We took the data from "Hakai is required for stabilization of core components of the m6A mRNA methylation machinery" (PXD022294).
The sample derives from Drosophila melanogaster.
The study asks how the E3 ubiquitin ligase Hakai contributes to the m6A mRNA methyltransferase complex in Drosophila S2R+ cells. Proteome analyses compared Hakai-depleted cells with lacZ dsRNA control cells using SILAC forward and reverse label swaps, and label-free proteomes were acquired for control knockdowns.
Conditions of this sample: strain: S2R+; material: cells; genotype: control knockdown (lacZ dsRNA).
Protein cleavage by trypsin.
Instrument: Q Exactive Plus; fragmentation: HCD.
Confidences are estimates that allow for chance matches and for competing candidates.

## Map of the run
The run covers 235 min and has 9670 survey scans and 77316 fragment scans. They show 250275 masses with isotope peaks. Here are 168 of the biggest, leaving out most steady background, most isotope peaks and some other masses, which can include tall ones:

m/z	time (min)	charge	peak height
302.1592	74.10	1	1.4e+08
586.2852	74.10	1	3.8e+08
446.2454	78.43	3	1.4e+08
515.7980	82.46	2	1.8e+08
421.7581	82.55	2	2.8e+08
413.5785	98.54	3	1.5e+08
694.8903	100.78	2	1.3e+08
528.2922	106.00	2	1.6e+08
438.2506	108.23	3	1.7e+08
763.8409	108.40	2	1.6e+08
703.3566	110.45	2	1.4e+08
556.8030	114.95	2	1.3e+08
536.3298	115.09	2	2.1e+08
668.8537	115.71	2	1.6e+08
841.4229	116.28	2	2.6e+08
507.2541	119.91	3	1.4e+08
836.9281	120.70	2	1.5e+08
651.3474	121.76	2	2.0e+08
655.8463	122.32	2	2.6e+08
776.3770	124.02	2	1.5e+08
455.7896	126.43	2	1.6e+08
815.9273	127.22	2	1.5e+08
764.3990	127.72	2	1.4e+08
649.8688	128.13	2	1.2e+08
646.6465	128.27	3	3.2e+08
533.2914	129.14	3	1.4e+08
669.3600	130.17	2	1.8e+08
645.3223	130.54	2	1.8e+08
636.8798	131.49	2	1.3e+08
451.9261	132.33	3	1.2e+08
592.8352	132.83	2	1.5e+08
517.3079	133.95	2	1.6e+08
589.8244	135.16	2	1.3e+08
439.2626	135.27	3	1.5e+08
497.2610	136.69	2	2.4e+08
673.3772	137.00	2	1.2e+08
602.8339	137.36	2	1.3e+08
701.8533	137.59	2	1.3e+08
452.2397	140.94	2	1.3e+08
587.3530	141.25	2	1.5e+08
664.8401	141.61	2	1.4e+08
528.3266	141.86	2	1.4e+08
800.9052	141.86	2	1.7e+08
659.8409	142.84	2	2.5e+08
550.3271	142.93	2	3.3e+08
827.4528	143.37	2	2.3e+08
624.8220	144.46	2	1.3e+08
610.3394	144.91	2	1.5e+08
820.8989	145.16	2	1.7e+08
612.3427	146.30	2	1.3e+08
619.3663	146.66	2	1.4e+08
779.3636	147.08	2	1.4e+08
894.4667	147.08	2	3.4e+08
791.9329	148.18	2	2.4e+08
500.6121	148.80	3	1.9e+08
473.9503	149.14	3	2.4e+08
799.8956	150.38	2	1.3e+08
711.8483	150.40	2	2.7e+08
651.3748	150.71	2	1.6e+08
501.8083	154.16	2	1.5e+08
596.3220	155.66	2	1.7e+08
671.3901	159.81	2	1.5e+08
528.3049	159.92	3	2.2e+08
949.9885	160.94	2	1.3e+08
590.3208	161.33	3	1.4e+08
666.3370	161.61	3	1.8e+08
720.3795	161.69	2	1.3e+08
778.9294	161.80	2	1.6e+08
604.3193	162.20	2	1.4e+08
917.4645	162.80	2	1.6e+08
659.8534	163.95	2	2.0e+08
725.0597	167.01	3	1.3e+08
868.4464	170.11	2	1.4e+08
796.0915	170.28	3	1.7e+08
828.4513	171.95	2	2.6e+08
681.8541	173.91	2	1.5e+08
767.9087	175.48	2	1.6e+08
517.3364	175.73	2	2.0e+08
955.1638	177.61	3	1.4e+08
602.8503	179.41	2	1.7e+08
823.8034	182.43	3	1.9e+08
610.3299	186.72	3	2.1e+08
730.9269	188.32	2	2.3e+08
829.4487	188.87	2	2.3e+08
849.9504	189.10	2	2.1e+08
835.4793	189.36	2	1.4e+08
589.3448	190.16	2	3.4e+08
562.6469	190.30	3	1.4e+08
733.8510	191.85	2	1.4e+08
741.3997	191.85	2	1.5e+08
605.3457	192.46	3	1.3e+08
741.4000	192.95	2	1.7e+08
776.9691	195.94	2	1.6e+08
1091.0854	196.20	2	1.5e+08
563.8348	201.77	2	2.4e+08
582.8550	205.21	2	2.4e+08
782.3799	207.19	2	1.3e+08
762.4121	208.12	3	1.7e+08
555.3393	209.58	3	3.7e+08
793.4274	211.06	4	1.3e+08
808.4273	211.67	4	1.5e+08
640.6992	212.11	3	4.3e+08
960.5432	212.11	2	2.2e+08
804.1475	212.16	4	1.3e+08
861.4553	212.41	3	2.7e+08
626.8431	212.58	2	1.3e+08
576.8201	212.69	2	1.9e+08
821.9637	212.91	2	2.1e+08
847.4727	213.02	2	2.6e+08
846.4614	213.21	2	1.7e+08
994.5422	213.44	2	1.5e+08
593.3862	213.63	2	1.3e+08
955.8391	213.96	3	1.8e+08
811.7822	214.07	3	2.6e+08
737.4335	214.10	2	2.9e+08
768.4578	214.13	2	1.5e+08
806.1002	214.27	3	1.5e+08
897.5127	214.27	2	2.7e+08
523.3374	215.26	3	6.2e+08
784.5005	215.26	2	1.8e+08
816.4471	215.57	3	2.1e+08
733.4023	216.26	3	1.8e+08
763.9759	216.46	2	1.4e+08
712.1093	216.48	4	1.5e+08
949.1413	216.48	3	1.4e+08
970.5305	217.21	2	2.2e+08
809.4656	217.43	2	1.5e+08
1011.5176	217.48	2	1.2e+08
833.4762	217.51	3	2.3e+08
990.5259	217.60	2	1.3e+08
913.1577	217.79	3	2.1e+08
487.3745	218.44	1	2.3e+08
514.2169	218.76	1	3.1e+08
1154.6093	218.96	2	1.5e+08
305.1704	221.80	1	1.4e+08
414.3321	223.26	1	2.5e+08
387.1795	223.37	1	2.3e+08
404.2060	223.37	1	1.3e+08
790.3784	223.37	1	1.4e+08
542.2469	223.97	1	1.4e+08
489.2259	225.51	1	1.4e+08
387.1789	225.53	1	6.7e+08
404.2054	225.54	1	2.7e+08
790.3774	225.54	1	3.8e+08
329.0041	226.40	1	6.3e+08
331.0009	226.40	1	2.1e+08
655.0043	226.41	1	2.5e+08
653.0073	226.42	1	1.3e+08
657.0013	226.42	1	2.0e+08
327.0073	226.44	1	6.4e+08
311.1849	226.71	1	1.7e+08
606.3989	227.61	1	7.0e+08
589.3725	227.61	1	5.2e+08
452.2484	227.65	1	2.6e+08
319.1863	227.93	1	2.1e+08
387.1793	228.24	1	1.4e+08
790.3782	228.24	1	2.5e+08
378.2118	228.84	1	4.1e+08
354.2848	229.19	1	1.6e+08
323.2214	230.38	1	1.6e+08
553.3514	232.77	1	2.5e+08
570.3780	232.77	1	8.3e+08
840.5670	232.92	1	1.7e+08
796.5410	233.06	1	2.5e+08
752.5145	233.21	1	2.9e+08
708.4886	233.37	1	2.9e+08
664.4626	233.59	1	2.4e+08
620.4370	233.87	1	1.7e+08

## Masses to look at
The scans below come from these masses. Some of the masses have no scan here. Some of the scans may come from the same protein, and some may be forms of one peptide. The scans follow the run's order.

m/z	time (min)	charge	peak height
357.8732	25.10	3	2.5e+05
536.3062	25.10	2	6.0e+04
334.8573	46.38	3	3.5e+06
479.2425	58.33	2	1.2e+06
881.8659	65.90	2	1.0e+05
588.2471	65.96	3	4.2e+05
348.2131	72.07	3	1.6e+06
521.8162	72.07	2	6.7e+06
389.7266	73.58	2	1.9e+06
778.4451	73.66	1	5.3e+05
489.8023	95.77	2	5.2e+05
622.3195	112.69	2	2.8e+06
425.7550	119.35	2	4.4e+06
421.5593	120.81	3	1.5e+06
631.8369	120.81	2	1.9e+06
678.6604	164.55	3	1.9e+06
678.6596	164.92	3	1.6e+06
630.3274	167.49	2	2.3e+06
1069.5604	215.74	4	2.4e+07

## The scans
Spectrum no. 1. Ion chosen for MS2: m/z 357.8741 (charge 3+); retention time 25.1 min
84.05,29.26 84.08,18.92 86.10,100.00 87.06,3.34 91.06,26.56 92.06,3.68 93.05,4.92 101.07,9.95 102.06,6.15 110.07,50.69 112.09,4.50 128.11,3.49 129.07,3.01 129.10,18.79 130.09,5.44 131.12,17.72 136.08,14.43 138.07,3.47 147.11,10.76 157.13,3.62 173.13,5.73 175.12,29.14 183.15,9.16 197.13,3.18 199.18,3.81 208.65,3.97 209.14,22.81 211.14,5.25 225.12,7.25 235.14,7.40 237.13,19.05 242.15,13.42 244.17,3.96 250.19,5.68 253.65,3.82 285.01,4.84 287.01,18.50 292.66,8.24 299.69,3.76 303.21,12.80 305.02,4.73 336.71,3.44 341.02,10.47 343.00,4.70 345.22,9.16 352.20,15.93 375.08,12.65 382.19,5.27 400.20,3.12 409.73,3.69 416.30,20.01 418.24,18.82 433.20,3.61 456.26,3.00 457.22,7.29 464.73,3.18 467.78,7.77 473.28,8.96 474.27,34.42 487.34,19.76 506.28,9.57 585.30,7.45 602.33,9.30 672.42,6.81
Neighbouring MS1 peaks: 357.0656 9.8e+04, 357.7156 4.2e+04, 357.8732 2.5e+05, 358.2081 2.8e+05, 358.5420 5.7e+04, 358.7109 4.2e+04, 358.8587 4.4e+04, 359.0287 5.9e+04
Best match: HVYGQALKR - firm
Annotation: imm Q-NH3 = 84.05; imm K-NH3 = 84.08; imm L/I = 86.10; imm Q = 101.07; imm H = 110.07; imm R-NH3 = 112.09; imm Y = 136.08; y1 = 175.12; y3²⁺ = 208.65; a2 = 209.14; b2 = 237.13; y4²⁺ = 244.17; y5-NH3²⁺ = 299.69; y2 = 303.21; y6²⁺ = 336.71; precursor-NH3³⁺ = 352.20; b3-H2O = 382.19; b3 = 400.20; y7-NH3²⁺ = 409.73; y3 = 416.30; y7²⁺ = 418.24; b4 = 457.22; y8²⁺ = 467.78; y4 = 487.34; y6 = 672.42

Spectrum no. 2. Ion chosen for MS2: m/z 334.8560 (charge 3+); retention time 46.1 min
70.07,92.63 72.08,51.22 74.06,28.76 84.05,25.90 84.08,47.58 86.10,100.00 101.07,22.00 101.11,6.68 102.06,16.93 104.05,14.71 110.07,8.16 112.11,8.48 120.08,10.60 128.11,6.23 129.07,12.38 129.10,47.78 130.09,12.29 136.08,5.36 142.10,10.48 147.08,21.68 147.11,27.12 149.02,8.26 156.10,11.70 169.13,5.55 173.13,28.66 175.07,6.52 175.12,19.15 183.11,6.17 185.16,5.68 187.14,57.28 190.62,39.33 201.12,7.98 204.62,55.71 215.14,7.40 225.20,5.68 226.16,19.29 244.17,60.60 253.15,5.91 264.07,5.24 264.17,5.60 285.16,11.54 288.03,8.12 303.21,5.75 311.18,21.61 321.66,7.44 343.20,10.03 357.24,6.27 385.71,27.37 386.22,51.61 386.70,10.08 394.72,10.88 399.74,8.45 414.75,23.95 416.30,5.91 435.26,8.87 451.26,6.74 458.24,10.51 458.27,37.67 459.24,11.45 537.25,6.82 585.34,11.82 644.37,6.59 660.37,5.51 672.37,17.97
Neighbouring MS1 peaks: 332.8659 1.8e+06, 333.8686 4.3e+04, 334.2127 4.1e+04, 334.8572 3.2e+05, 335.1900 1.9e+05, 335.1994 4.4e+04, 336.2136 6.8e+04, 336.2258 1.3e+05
Best match: TIQDEIRK - good
Annotation: y1²⁺ = 74.06; imm E-H2O = 84.05; imm K-NH3 = 84.08; imm L/I = 86.10; imm Q = 101.07; imm K = 101.11; imm E = 102.06; y1-H2O = 129.10; y1-NH3 = 130.09; y1 = 147.11; a2 = 187.14; b2 = 215.14; y4-H2O²⁺ = 264.17; y2 = 303.21; b3 = 343.20; y6-H2O²⁺ = 385.71; y6²⁺ = 394.72; y3 = 416.30; y7²⁺ = 451.26; y5 = 660.37

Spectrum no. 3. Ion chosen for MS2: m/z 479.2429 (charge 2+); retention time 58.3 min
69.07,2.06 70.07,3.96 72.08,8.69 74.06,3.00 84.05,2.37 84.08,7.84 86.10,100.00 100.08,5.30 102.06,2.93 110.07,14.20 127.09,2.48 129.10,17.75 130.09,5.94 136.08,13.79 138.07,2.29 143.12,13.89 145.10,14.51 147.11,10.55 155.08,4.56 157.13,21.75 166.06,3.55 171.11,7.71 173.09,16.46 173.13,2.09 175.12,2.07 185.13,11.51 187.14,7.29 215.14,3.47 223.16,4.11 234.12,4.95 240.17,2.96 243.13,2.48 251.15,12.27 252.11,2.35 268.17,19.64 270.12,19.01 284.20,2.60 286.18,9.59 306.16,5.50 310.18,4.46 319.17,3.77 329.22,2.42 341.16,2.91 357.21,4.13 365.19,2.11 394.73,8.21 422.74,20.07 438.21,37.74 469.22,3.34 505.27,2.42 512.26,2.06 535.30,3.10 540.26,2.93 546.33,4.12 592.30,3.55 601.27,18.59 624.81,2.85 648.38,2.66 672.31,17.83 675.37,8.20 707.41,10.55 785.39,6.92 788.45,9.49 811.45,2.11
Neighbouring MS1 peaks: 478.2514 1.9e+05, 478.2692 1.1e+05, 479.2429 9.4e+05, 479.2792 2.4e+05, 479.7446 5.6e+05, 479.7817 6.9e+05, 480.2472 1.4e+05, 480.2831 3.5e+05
Best match: ATIAYPAHN - firm
Annotation: imm P = 70.07; imm T = 74.06; imm L/I = 86.10; imm H = 110.07; imm Y = 136.08; a2 = 145.10; b2-H2O = 155.08; internal IA-CO = 157.13; b2 = 173.09; internal IA = 185.13; internal TI-CO = 187.14; internal TI = 215.14; y2-H2O = 252.11; b3-H2O = 268.17; y2 = 270.12; b3 = 286.18; internal PAH = 306.16; a4 = 329.22; y3 = 341.16; b4 = 357.21; y4 = 438.21; internal YPAH = 469.22; y5 = 601.27; y6 = 672.31; y7 = 785.39
Probable second peptide in the scan: GLLEEAAKK (2+), giving y1 = 147.11; b2 = 171.11; b3 = 284.20; y5 = 546.33; y6 = 675.37; y7 = 788.45

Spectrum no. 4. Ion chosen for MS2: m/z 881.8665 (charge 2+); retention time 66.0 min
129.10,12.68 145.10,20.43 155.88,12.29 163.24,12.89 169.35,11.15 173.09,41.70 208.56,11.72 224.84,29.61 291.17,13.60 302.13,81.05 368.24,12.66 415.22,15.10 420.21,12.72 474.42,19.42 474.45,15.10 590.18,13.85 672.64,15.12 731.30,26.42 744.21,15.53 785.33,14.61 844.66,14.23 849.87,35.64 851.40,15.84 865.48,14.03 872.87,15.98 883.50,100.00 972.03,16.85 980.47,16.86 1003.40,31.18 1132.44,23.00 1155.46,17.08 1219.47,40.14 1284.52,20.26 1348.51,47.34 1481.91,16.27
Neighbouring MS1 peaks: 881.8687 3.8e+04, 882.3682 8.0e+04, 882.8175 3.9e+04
Best match: TAELESEAM[+15.9949]C[+125.0477]HEGSK - firm
Annotation: y1-H2O = 129.10; a2 = 145.10; b2 = 173.09; y3 = 291.17; b3 = 302.13; b4 = 415.22; y4 = 420.21; y12²⁺ = 731.30; y6 = 785.33; precursor-CH4SO²⁺ = 849.87; precursor-H2O²⁺ = 872.87; y8 = 1003.40; y9 = 1132.44; y10 = 1219.47; y11-CH4SO = 1284.52; y11 = 1348.51

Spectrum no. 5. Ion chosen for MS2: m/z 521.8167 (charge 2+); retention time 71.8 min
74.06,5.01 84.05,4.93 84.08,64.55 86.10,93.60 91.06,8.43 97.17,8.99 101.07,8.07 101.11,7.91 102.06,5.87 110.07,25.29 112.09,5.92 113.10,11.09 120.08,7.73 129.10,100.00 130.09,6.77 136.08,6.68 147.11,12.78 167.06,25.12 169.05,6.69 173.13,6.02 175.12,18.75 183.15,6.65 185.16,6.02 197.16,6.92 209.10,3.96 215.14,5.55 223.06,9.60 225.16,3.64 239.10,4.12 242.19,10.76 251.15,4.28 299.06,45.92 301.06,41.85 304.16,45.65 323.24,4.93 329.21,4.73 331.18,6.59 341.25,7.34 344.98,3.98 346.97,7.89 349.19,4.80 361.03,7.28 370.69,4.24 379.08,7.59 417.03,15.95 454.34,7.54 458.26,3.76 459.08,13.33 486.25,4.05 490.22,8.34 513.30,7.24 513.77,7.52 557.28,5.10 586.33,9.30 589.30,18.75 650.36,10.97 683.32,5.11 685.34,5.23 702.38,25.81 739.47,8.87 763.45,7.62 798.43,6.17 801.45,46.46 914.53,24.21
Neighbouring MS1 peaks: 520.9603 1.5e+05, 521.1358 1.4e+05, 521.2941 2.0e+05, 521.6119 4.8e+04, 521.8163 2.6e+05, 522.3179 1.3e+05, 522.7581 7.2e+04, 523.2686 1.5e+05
Best match: KLVLVADER - firm
Annotation: imm E-H2O = 84.05; imm K-NH3 = 84.08; imm L/I = 86.10; a1 = 101.11; imm E = 102.06; imm R-NH3 = 112.09; y1 = 175.12; b2-NH3 = 225.16; b2 = 242.19; y2 = 304.16; b3-H2O = 323.24; b3 = 341.25; b4 = 454.34; y4 = 490.22; precursor-NH3²⁺ = 513.30; y5 = 589.30; y6 = 702.38; b7 = 739.47; y7 = 801.45; y8 = 914.53

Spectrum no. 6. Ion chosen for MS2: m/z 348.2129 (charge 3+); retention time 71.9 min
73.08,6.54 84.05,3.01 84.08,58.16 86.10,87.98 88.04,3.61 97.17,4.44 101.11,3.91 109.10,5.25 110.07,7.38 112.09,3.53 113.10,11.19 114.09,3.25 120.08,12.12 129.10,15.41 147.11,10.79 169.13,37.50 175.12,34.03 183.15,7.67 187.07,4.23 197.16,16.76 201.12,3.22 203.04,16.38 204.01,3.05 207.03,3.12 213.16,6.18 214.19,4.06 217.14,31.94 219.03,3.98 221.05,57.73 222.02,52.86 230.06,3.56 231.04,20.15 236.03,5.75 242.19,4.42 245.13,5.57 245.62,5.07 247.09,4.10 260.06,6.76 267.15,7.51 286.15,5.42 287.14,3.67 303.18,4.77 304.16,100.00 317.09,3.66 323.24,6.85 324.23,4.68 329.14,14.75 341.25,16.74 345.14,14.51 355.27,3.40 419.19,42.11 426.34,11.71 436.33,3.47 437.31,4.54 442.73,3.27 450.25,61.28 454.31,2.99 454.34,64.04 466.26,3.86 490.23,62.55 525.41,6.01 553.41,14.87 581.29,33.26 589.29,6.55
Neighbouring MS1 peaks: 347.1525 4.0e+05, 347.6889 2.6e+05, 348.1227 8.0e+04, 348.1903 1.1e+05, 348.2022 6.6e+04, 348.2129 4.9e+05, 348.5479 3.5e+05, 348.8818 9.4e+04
Same neutral mass as scan 5, in a different charge state and at about the same time. The peaks in common include scan 5's b2, b3, b4, y1, y2, y4 and y5.
Best match: KLVLVADER - firm
Annotation: imm E-H2O = 84.05; imm K-NH3 = 84.08; imm L/I = 86.10; imm D = 88.04; a1 = 101.11; imm R-NH3 = 112.09; y1 = 175.12; internal AD = 187.07; internal LV = 213.16; a2 = 214.19; b2 = 242.19; y4²⁺ = 245.62; y2-H2O = 286.15; y2-NH3 = 287.14; y2 = 304.16; b3-H2O = 323.24; b3-NH3 = 324.23; b3 = 341.25; y3 = 419.19; a4 = 426.34; b4-H2O = 436.33; b4-NH3 = 437.31; b4 = 454.34; y4 = 490.23; a5 = 525.41; b5 = 553.41; y5 = 589.29

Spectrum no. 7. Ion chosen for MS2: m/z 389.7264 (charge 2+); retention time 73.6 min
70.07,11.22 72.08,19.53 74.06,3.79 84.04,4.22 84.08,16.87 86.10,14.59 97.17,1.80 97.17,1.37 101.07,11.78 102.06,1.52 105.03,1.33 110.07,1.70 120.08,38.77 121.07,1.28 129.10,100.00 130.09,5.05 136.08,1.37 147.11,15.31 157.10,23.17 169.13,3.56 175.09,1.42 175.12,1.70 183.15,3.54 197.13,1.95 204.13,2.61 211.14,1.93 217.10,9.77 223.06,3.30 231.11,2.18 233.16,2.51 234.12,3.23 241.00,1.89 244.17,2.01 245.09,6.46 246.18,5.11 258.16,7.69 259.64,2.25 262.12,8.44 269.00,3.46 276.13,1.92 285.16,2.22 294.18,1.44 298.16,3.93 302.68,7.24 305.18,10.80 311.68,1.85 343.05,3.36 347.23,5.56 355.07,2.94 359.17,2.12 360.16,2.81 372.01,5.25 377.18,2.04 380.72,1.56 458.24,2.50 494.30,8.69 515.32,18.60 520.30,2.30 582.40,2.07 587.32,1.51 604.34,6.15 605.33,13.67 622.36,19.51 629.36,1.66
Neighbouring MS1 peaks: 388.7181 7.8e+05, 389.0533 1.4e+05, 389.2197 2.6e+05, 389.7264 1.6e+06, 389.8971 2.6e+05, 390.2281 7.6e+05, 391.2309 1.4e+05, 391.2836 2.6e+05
Best match: GVQFTVK - firm
Annotation: imm V = 72.08; imm T = 74.06; imm Q-NH3 = 84.04; imm K-NH3 = 84.08; imm Q = 101.07; imm F = 120.08; a2 = 129.10; y1-NH3 = 130.09; y1 = 147.11; b2 = 157.10; y2 = 246.18; internal QF = 276.13; b3 = 285.16; y5-H2O²⁺ = 302.68; y5²⁺ = 311.68; y3 = 347.23; internal QFT = 377.18; precursor-H2O²⁺ = 380.72; y4 = 494.30; y5-H2O = 604.34; y5-NH3 = 605.33; y5 = 622.36
Probable second peptide in the scan: FNPITGK (2+), giving y2 = 204.13; b2 = 262.12; y3 = 305.18; b3 = 359.17; y5 = 515.32; y6 = 629.36

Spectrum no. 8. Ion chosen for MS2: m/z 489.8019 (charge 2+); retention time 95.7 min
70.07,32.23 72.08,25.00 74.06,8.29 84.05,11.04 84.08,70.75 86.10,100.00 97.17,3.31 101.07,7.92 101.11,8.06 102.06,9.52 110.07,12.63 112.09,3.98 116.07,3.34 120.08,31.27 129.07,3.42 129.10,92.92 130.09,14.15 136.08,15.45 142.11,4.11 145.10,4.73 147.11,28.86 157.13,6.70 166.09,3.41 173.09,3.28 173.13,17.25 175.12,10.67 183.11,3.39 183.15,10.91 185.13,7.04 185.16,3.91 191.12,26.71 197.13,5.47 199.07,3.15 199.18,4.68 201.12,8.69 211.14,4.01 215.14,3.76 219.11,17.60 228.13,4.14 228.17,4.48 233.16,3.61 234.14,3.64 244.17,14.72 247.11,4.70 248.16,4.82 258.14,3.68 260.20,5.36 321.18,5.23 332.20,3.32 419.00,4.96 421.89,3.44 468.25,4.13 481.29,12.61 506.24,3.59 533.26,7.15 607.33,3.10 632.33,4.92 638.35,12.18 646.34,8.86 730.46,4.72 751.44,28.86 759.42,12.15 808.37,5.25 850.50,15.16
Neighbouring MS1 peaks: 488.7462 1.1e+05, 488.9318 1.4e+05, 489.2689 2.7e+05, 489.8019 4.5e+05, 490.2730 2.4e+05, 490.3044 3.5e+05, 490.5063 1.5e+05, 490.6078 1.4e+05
Best match: KVLGLFSSK - firm
Annotation: imm V = 72.08; imm K-NH3 = 84.08; imm L/I = 86.10; a1 = 101.11; imm F = 120.08; y1-H2O = 129.10; y1-NH3 = 130.09; y1 = 147.11; b2-NH3 = 211.14; b2 = 228.17; y2 = 234.14; y3 = 321.18; y4 = 468.25; precursor-NH3²⁺ = 481.29; y6 = 638.35; y7 = 751.44; y8 = 850.50

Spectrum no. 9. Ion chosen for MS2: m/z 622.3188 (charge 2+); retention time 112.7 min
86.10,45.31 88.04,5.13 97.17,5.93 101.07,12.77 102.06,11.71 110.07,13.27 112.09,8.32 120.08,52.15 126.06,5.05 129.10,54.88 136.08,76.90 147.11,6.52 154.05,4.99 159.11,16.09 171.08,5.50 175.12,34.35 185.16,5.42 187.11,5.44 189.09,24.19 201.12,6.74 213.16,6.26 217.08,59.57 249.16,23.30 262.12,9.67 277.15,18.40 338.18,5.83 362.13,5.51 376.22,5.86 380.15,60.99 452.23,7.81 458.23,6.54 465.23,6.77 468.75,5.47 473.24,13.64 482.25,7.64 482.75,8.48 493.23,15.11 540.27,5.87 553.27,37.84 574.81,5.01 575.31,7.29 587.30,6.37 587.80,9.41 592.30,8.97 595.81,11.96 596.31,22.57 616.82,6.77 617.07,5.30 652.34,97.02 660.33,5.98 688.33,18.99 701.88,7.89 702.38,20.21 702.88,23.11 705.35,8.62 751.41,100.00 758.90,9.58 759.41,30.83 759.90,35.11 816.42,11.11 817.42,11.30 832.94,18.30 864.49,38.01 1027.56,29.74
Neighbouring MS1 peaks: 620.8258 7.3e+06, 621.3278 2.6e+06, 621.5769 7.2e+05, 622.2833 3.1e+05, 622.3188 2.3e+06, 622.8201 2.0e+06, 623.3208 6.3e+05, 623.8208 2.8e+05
Best match: SEYLVVTNYR - firm
Annotation: imm L/I = 86.10; imm E = 102.06; imm R-NH3 = 112.09; imm Y = 136.08; y1 = 175.12; internal LV-CO = 185.16; a2 = 189.09; internal VT = 201.12; internal LV = 213.16; b2 = 217.08; internal YL-CO = 249.16; internal YL = 277.15; y2 = 338.18; b3-H2O = 362.13; internal YLV = 376.22; b3 = 380.15; y3 = 452.23; a4 = 465.23; b4 = 493.23; y4 = 553.27; b5 = 592.30; y5 = 652.34; y6 = 751.41; y7 = 864.49; y8 = 1027.56

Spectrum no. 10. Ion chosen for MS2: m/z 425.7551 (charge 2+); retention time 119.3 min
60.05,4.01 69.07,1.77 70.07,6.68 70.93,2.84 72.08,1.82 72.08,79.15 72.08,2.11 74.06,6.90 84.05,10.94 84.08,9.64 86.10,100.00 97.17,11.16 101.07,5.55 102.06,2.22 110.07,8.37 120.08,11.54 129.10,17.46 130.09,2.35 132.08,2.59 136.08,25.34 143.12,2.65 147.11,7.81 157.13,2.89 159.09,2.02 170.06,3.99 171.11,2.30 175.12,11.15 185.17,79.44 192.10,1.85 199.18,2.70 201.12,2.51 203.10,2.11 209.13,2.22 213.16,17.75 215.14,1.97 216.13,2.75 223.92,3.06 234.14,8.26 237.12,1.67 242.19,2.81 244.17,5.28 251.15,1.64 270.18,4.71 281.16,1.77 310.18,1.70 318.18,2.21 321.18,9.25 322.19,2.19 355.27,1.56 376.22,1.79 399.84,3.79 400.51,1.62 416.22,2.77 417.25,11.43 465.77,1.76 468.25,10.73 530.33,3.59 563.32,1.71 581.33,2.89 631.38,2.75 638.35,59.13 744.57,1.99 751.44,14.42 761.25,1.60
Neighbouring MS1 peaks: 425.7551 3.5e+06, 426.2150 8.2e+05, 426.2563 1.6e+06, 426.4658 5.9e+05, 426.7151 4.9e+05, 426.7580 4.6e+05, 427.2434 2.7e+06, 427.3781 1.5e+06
Against scan 8, the neutral mass is about 128.09 Da lighter. Recurring here: that scan's y1, y2, y3, y4, y6 and y7.
Best match: VLGLFSSK - firm
Annotation: imm S = 60.05; imm V = 72.08; imm K-NH3 = 84.08; imm L/I = 86.10; imm F = 120.08; y1-H2O = 129.10; y1-NH3 = 130.09; internal LG-CO = 143.12; y1 = 147.11; internal LG = 171.11; a2 = 185.17; b2 = 213.16; y2-H2O = 216.13; y2 = 234.14; a3 = 242.19; b3 = 270.18; internal GLF = 318.18; y3 = 321.18; y7²⁺ = 376.22; precursor-NH3²⁺ = 417.25; y4 = 468.25; b5 = 530.33; y5-H2O = 563.32; y5 = 581.33; y6 = 638.35; y7 = 751.44

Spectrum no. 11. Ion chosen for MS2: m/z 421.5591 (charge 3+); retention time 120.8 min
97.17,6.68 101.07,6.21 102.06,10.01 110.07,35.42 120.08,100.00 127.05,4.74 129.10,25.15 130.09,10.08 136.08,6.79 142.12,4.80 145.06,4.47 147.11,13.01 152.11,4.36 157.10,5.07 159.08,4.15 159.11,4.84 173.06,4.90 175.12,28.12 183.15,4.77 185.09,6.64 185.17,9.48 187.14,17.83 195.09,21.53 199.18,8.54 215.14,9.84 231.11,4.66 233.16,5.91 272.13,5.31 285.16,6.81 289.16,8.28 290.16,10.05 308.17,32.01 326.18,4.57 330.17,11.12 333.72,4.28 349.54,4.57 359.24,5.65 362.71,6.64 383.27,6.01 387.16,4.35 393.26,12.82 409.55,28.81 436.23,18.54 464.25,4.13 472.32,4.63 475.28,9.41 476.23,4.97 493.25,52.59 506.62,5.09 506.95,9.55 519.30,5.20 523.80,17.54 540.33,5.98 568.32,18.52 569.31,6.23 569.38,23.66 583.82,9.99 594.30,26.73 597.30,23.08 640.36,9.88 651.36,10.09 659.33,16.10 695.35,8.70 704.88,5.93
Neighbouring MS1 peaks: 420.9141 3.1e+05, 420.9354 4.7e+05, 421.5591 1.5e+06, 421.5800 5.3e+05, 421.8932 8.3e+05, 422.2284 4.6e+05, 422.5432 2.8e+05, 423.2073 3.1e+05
Best match: HGLIFTTGFNR - firm
Annotation: imm H = 110.07; imm F = 120.08; internal TG = 159.08; y1 = 175.12; b2 = 195.09; y2-NH3 = 272.13; y2 = 289.16; b3-H2O = 290.16; b3 = 308.17; b6-H2O²⁺ = 326.18; y3 = 436.23; y4-NH3 = 476.23; y4 = 493.25; a5 = 540.33; b5 = 568.32; y5 = 594.30; b6-H2O = 651.36; y6 = 695.35

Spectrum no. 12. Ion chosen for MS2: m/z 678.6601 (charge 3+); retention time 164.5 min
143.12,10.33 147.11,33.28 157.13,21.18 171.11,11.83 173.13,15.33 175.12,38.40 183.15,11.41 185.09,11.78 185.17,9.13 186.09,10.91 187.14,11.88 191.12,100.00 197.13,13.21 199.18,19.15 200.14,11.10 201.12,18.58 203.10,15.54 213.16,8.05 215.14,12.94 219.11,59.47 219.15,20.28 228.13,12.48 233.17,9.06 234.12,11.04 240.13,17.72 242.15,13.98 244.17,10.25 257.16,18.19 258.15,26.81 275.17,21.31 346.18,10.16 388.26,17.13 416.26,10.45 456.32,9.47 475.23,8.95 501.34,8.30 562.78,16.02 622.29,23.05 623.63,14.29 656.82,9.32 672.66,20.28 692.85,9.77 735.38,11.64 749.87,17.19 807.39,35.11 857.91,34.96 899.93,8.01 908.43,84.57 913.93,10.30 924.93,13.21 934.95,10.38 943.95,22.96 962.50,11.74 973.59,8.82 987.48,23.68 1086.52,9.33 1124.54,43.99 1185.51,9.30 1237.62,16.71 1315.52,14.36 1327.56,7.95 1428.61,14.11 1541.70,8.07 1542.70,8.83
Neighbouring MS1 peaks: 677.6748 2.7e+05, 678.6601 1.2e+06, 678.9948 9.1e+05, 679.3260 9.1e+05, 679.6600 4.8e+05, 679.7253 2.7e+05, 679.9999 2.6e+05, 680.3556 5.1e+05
Best match: FATTDNFIHC[+125.0477]EEIIQK - firm
Annotation: y1 = 147.11; internal TT-H2O = 185.09; a2 = 191.12; internal TT = 203.10; b2 = 219.11; internal IQ = 242.15; y2-H2O = 257.16; y2-NH3 = 258.15; y2 = 275.17; y3 = 388.26; y4 = 501.34; y8²⁺ = 562.78; precursor-H2O³⁺ = 672.66; y10²⁺ = 692.85; y11²⁺ = 749.87; y12²⁺ = 807.39; y13²⁺ = 857.91; y14-NH3²⁺ = 899.93; y14²⁺ = 908.43; y15-H2O²⁺ = 934.95; y15²⁺ = 943.95; y7 = 987.48; y8 = 1124.54; y9 = 1237.62

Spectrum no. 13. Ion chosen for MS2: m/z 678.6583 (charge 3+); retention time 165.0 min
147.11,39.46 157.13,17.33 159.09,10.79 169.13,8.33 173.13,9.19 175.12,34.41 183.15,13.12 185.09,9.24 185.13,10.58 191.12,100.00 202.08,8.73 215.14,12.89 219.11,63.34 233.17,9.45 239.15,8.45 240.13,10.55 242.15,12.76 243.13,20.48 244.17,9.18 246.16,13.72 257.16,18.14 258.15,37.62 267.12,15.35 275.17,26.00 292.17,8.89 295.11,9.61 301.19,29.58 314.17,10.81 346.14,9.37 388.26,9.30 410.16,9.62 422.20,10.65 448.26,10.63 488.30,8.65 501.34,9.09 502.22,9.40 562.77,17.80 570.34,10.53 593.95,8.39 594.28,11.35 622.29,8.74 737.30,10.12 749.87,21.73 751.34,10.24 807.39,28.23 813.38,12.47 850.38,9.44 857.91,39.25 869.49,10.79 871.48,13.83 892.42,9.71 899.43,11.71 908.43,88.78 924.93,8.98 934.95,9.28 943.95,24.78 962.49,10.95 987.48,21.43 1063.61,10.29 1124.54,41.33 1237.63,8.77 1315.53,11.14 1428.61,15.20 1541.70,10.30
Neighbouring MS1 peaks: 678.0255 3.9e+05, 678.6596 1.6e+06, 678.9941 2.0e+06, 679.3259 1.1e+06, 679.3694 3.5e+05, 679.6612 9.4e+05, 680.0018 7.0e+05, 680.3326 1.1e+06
Same precursor as scan 12 and at about the same time. Shared peaks include that scan's y8, y8²⁺, y9, y11²⁺, y12²⁺, y13²⁺, y14²⁺ and y15²⁺.
Best match: FATTDNFIHC[+125.0477]EEIIQK - firm
Annotation: y1 = 147.11; a2 = 191.12; internal EI-CO = 215.14; b2 = 219.11; internal IQ = 242.15; internal EI = 243.13; y2-H2O = 257.16; y2-NH3 = 258.15; y2 = 275.17; a3 = 292.17; y3 = 388.26; y4 = 501.34; y8²⁺ = 562.77; y11²⁺ = 749.87; y12²⁺ = 807.39; y13²⁺ = 857.91; b8-H2O = 892.42; y14-H2O²⁺ = 899.43; y14²⁺ = 908.43; y15-H2O²⁺ = 934.95; y15²⁺ = 943.95; y7 = 987.48; y8 = 1124.54; y9 = 1237.63

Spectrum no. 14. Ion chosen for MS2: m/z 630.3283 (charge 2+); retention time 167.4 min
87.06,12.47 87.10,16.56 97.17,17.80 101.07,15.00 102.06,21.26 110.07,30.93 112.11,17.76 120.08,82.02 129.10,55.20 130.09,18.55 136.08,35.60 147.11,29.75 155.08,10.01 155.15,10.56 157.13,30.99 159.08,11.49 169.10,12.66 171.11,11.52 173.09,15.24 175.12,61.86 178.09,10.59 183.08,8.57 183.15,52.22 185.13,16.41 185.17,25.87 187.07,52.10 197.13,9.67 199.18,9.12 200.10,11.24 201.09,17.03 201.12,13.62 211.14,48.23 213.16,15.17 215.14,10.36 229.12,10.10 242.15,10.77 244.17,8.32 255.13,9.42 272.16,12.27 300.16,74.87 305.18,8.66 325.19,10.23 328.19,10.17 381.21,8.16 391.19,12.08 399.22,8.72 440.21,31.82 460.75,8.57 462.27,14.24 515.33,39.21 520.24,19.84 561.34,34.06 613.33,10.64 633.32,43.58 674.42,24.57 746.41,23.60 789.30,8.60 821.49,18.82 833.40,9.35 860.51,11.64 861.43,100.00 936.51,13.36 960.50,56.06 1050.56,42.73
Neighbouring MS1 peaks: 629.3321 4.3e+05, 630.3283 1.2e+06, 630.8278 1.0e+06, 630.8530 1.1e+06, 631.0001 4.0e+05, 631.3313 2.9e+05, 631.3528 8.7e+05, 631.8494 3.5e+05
Best match: DALVDIIESQ[+0.9840]R - firm
Annotation: imm E = 102.06; a2 = 159.08; y1 = 175.12; b2 = 187.07; a3 = 272.16; b3 = 300.16; internal LVD = 328.19; b4-H2O = 381.21; y3 = 391.19; b4 = 399.22; y4 = 520.24; y5 = 633.32; y6 = 746.41; y7 = 861.43; y8 = 960.50

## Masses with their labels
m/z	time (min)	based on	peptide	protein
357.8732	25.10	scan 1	HVYGQALKR	coro
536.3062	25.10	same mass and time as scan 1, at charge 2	HVYGQALKR	coro
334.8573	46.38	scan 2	TIQDEIRK	coro
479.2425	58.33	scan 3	ATIAYPAHN	Vps13
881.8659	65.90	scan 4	TAELESEAM[+15.9949]C[+125.0477]HEGSK	coro
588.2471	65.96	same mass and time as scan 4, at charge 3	TAELESEAM[+15.9949]C[+125.0477]HEGSK	coro
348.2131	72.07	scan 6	KLVLVADER	Vps13
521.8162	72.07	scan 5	KLVLVADER	Vps13
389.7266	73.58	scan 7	GVQFTVK	Vps13
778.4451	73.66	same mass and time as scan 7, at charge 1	GVQFTVK	Vps13
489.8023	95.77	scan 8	KVLGLFSSK	Vps13
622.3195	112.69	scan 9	SEYLVVTNYR	Vps13
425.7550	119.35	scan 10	VLGLFSSK	Vps13
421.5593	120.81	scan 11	HGLIFTTGFNR	coro
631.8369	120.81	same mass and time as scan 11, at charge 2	HGLIFTTGFNR	coro
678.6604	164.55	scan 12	FATTDNFIHC[+125.0477]EEIIQK	Vps13
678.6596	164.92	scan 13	FATTDNFIHC[+125.0477]EEIIQK	Vps13
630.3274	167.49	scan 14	DALVDIIESQ[+0.9840]R	Vps13
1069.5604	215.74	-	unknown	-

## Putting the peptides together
- Scans 1, 2, 4 and 11: 4 peptides of Coronin (coro, A0A0B4KEJ7). These scans cover residues 13-21, 205-219, 228-238 and 466-473 of its 535 residues.
- Scans 3, 5, 6, 7, 8, 9, 10, 12, 13 and 14: 8 peptides of Intermembrane lipid transfer protein Vps13 (Vps13, A1Z713). These scans cover residues 3202-3227, 3260-3266, 3271-3279, 3284-3292, 3295-3305 and 3313-3321 of its 3321 residues.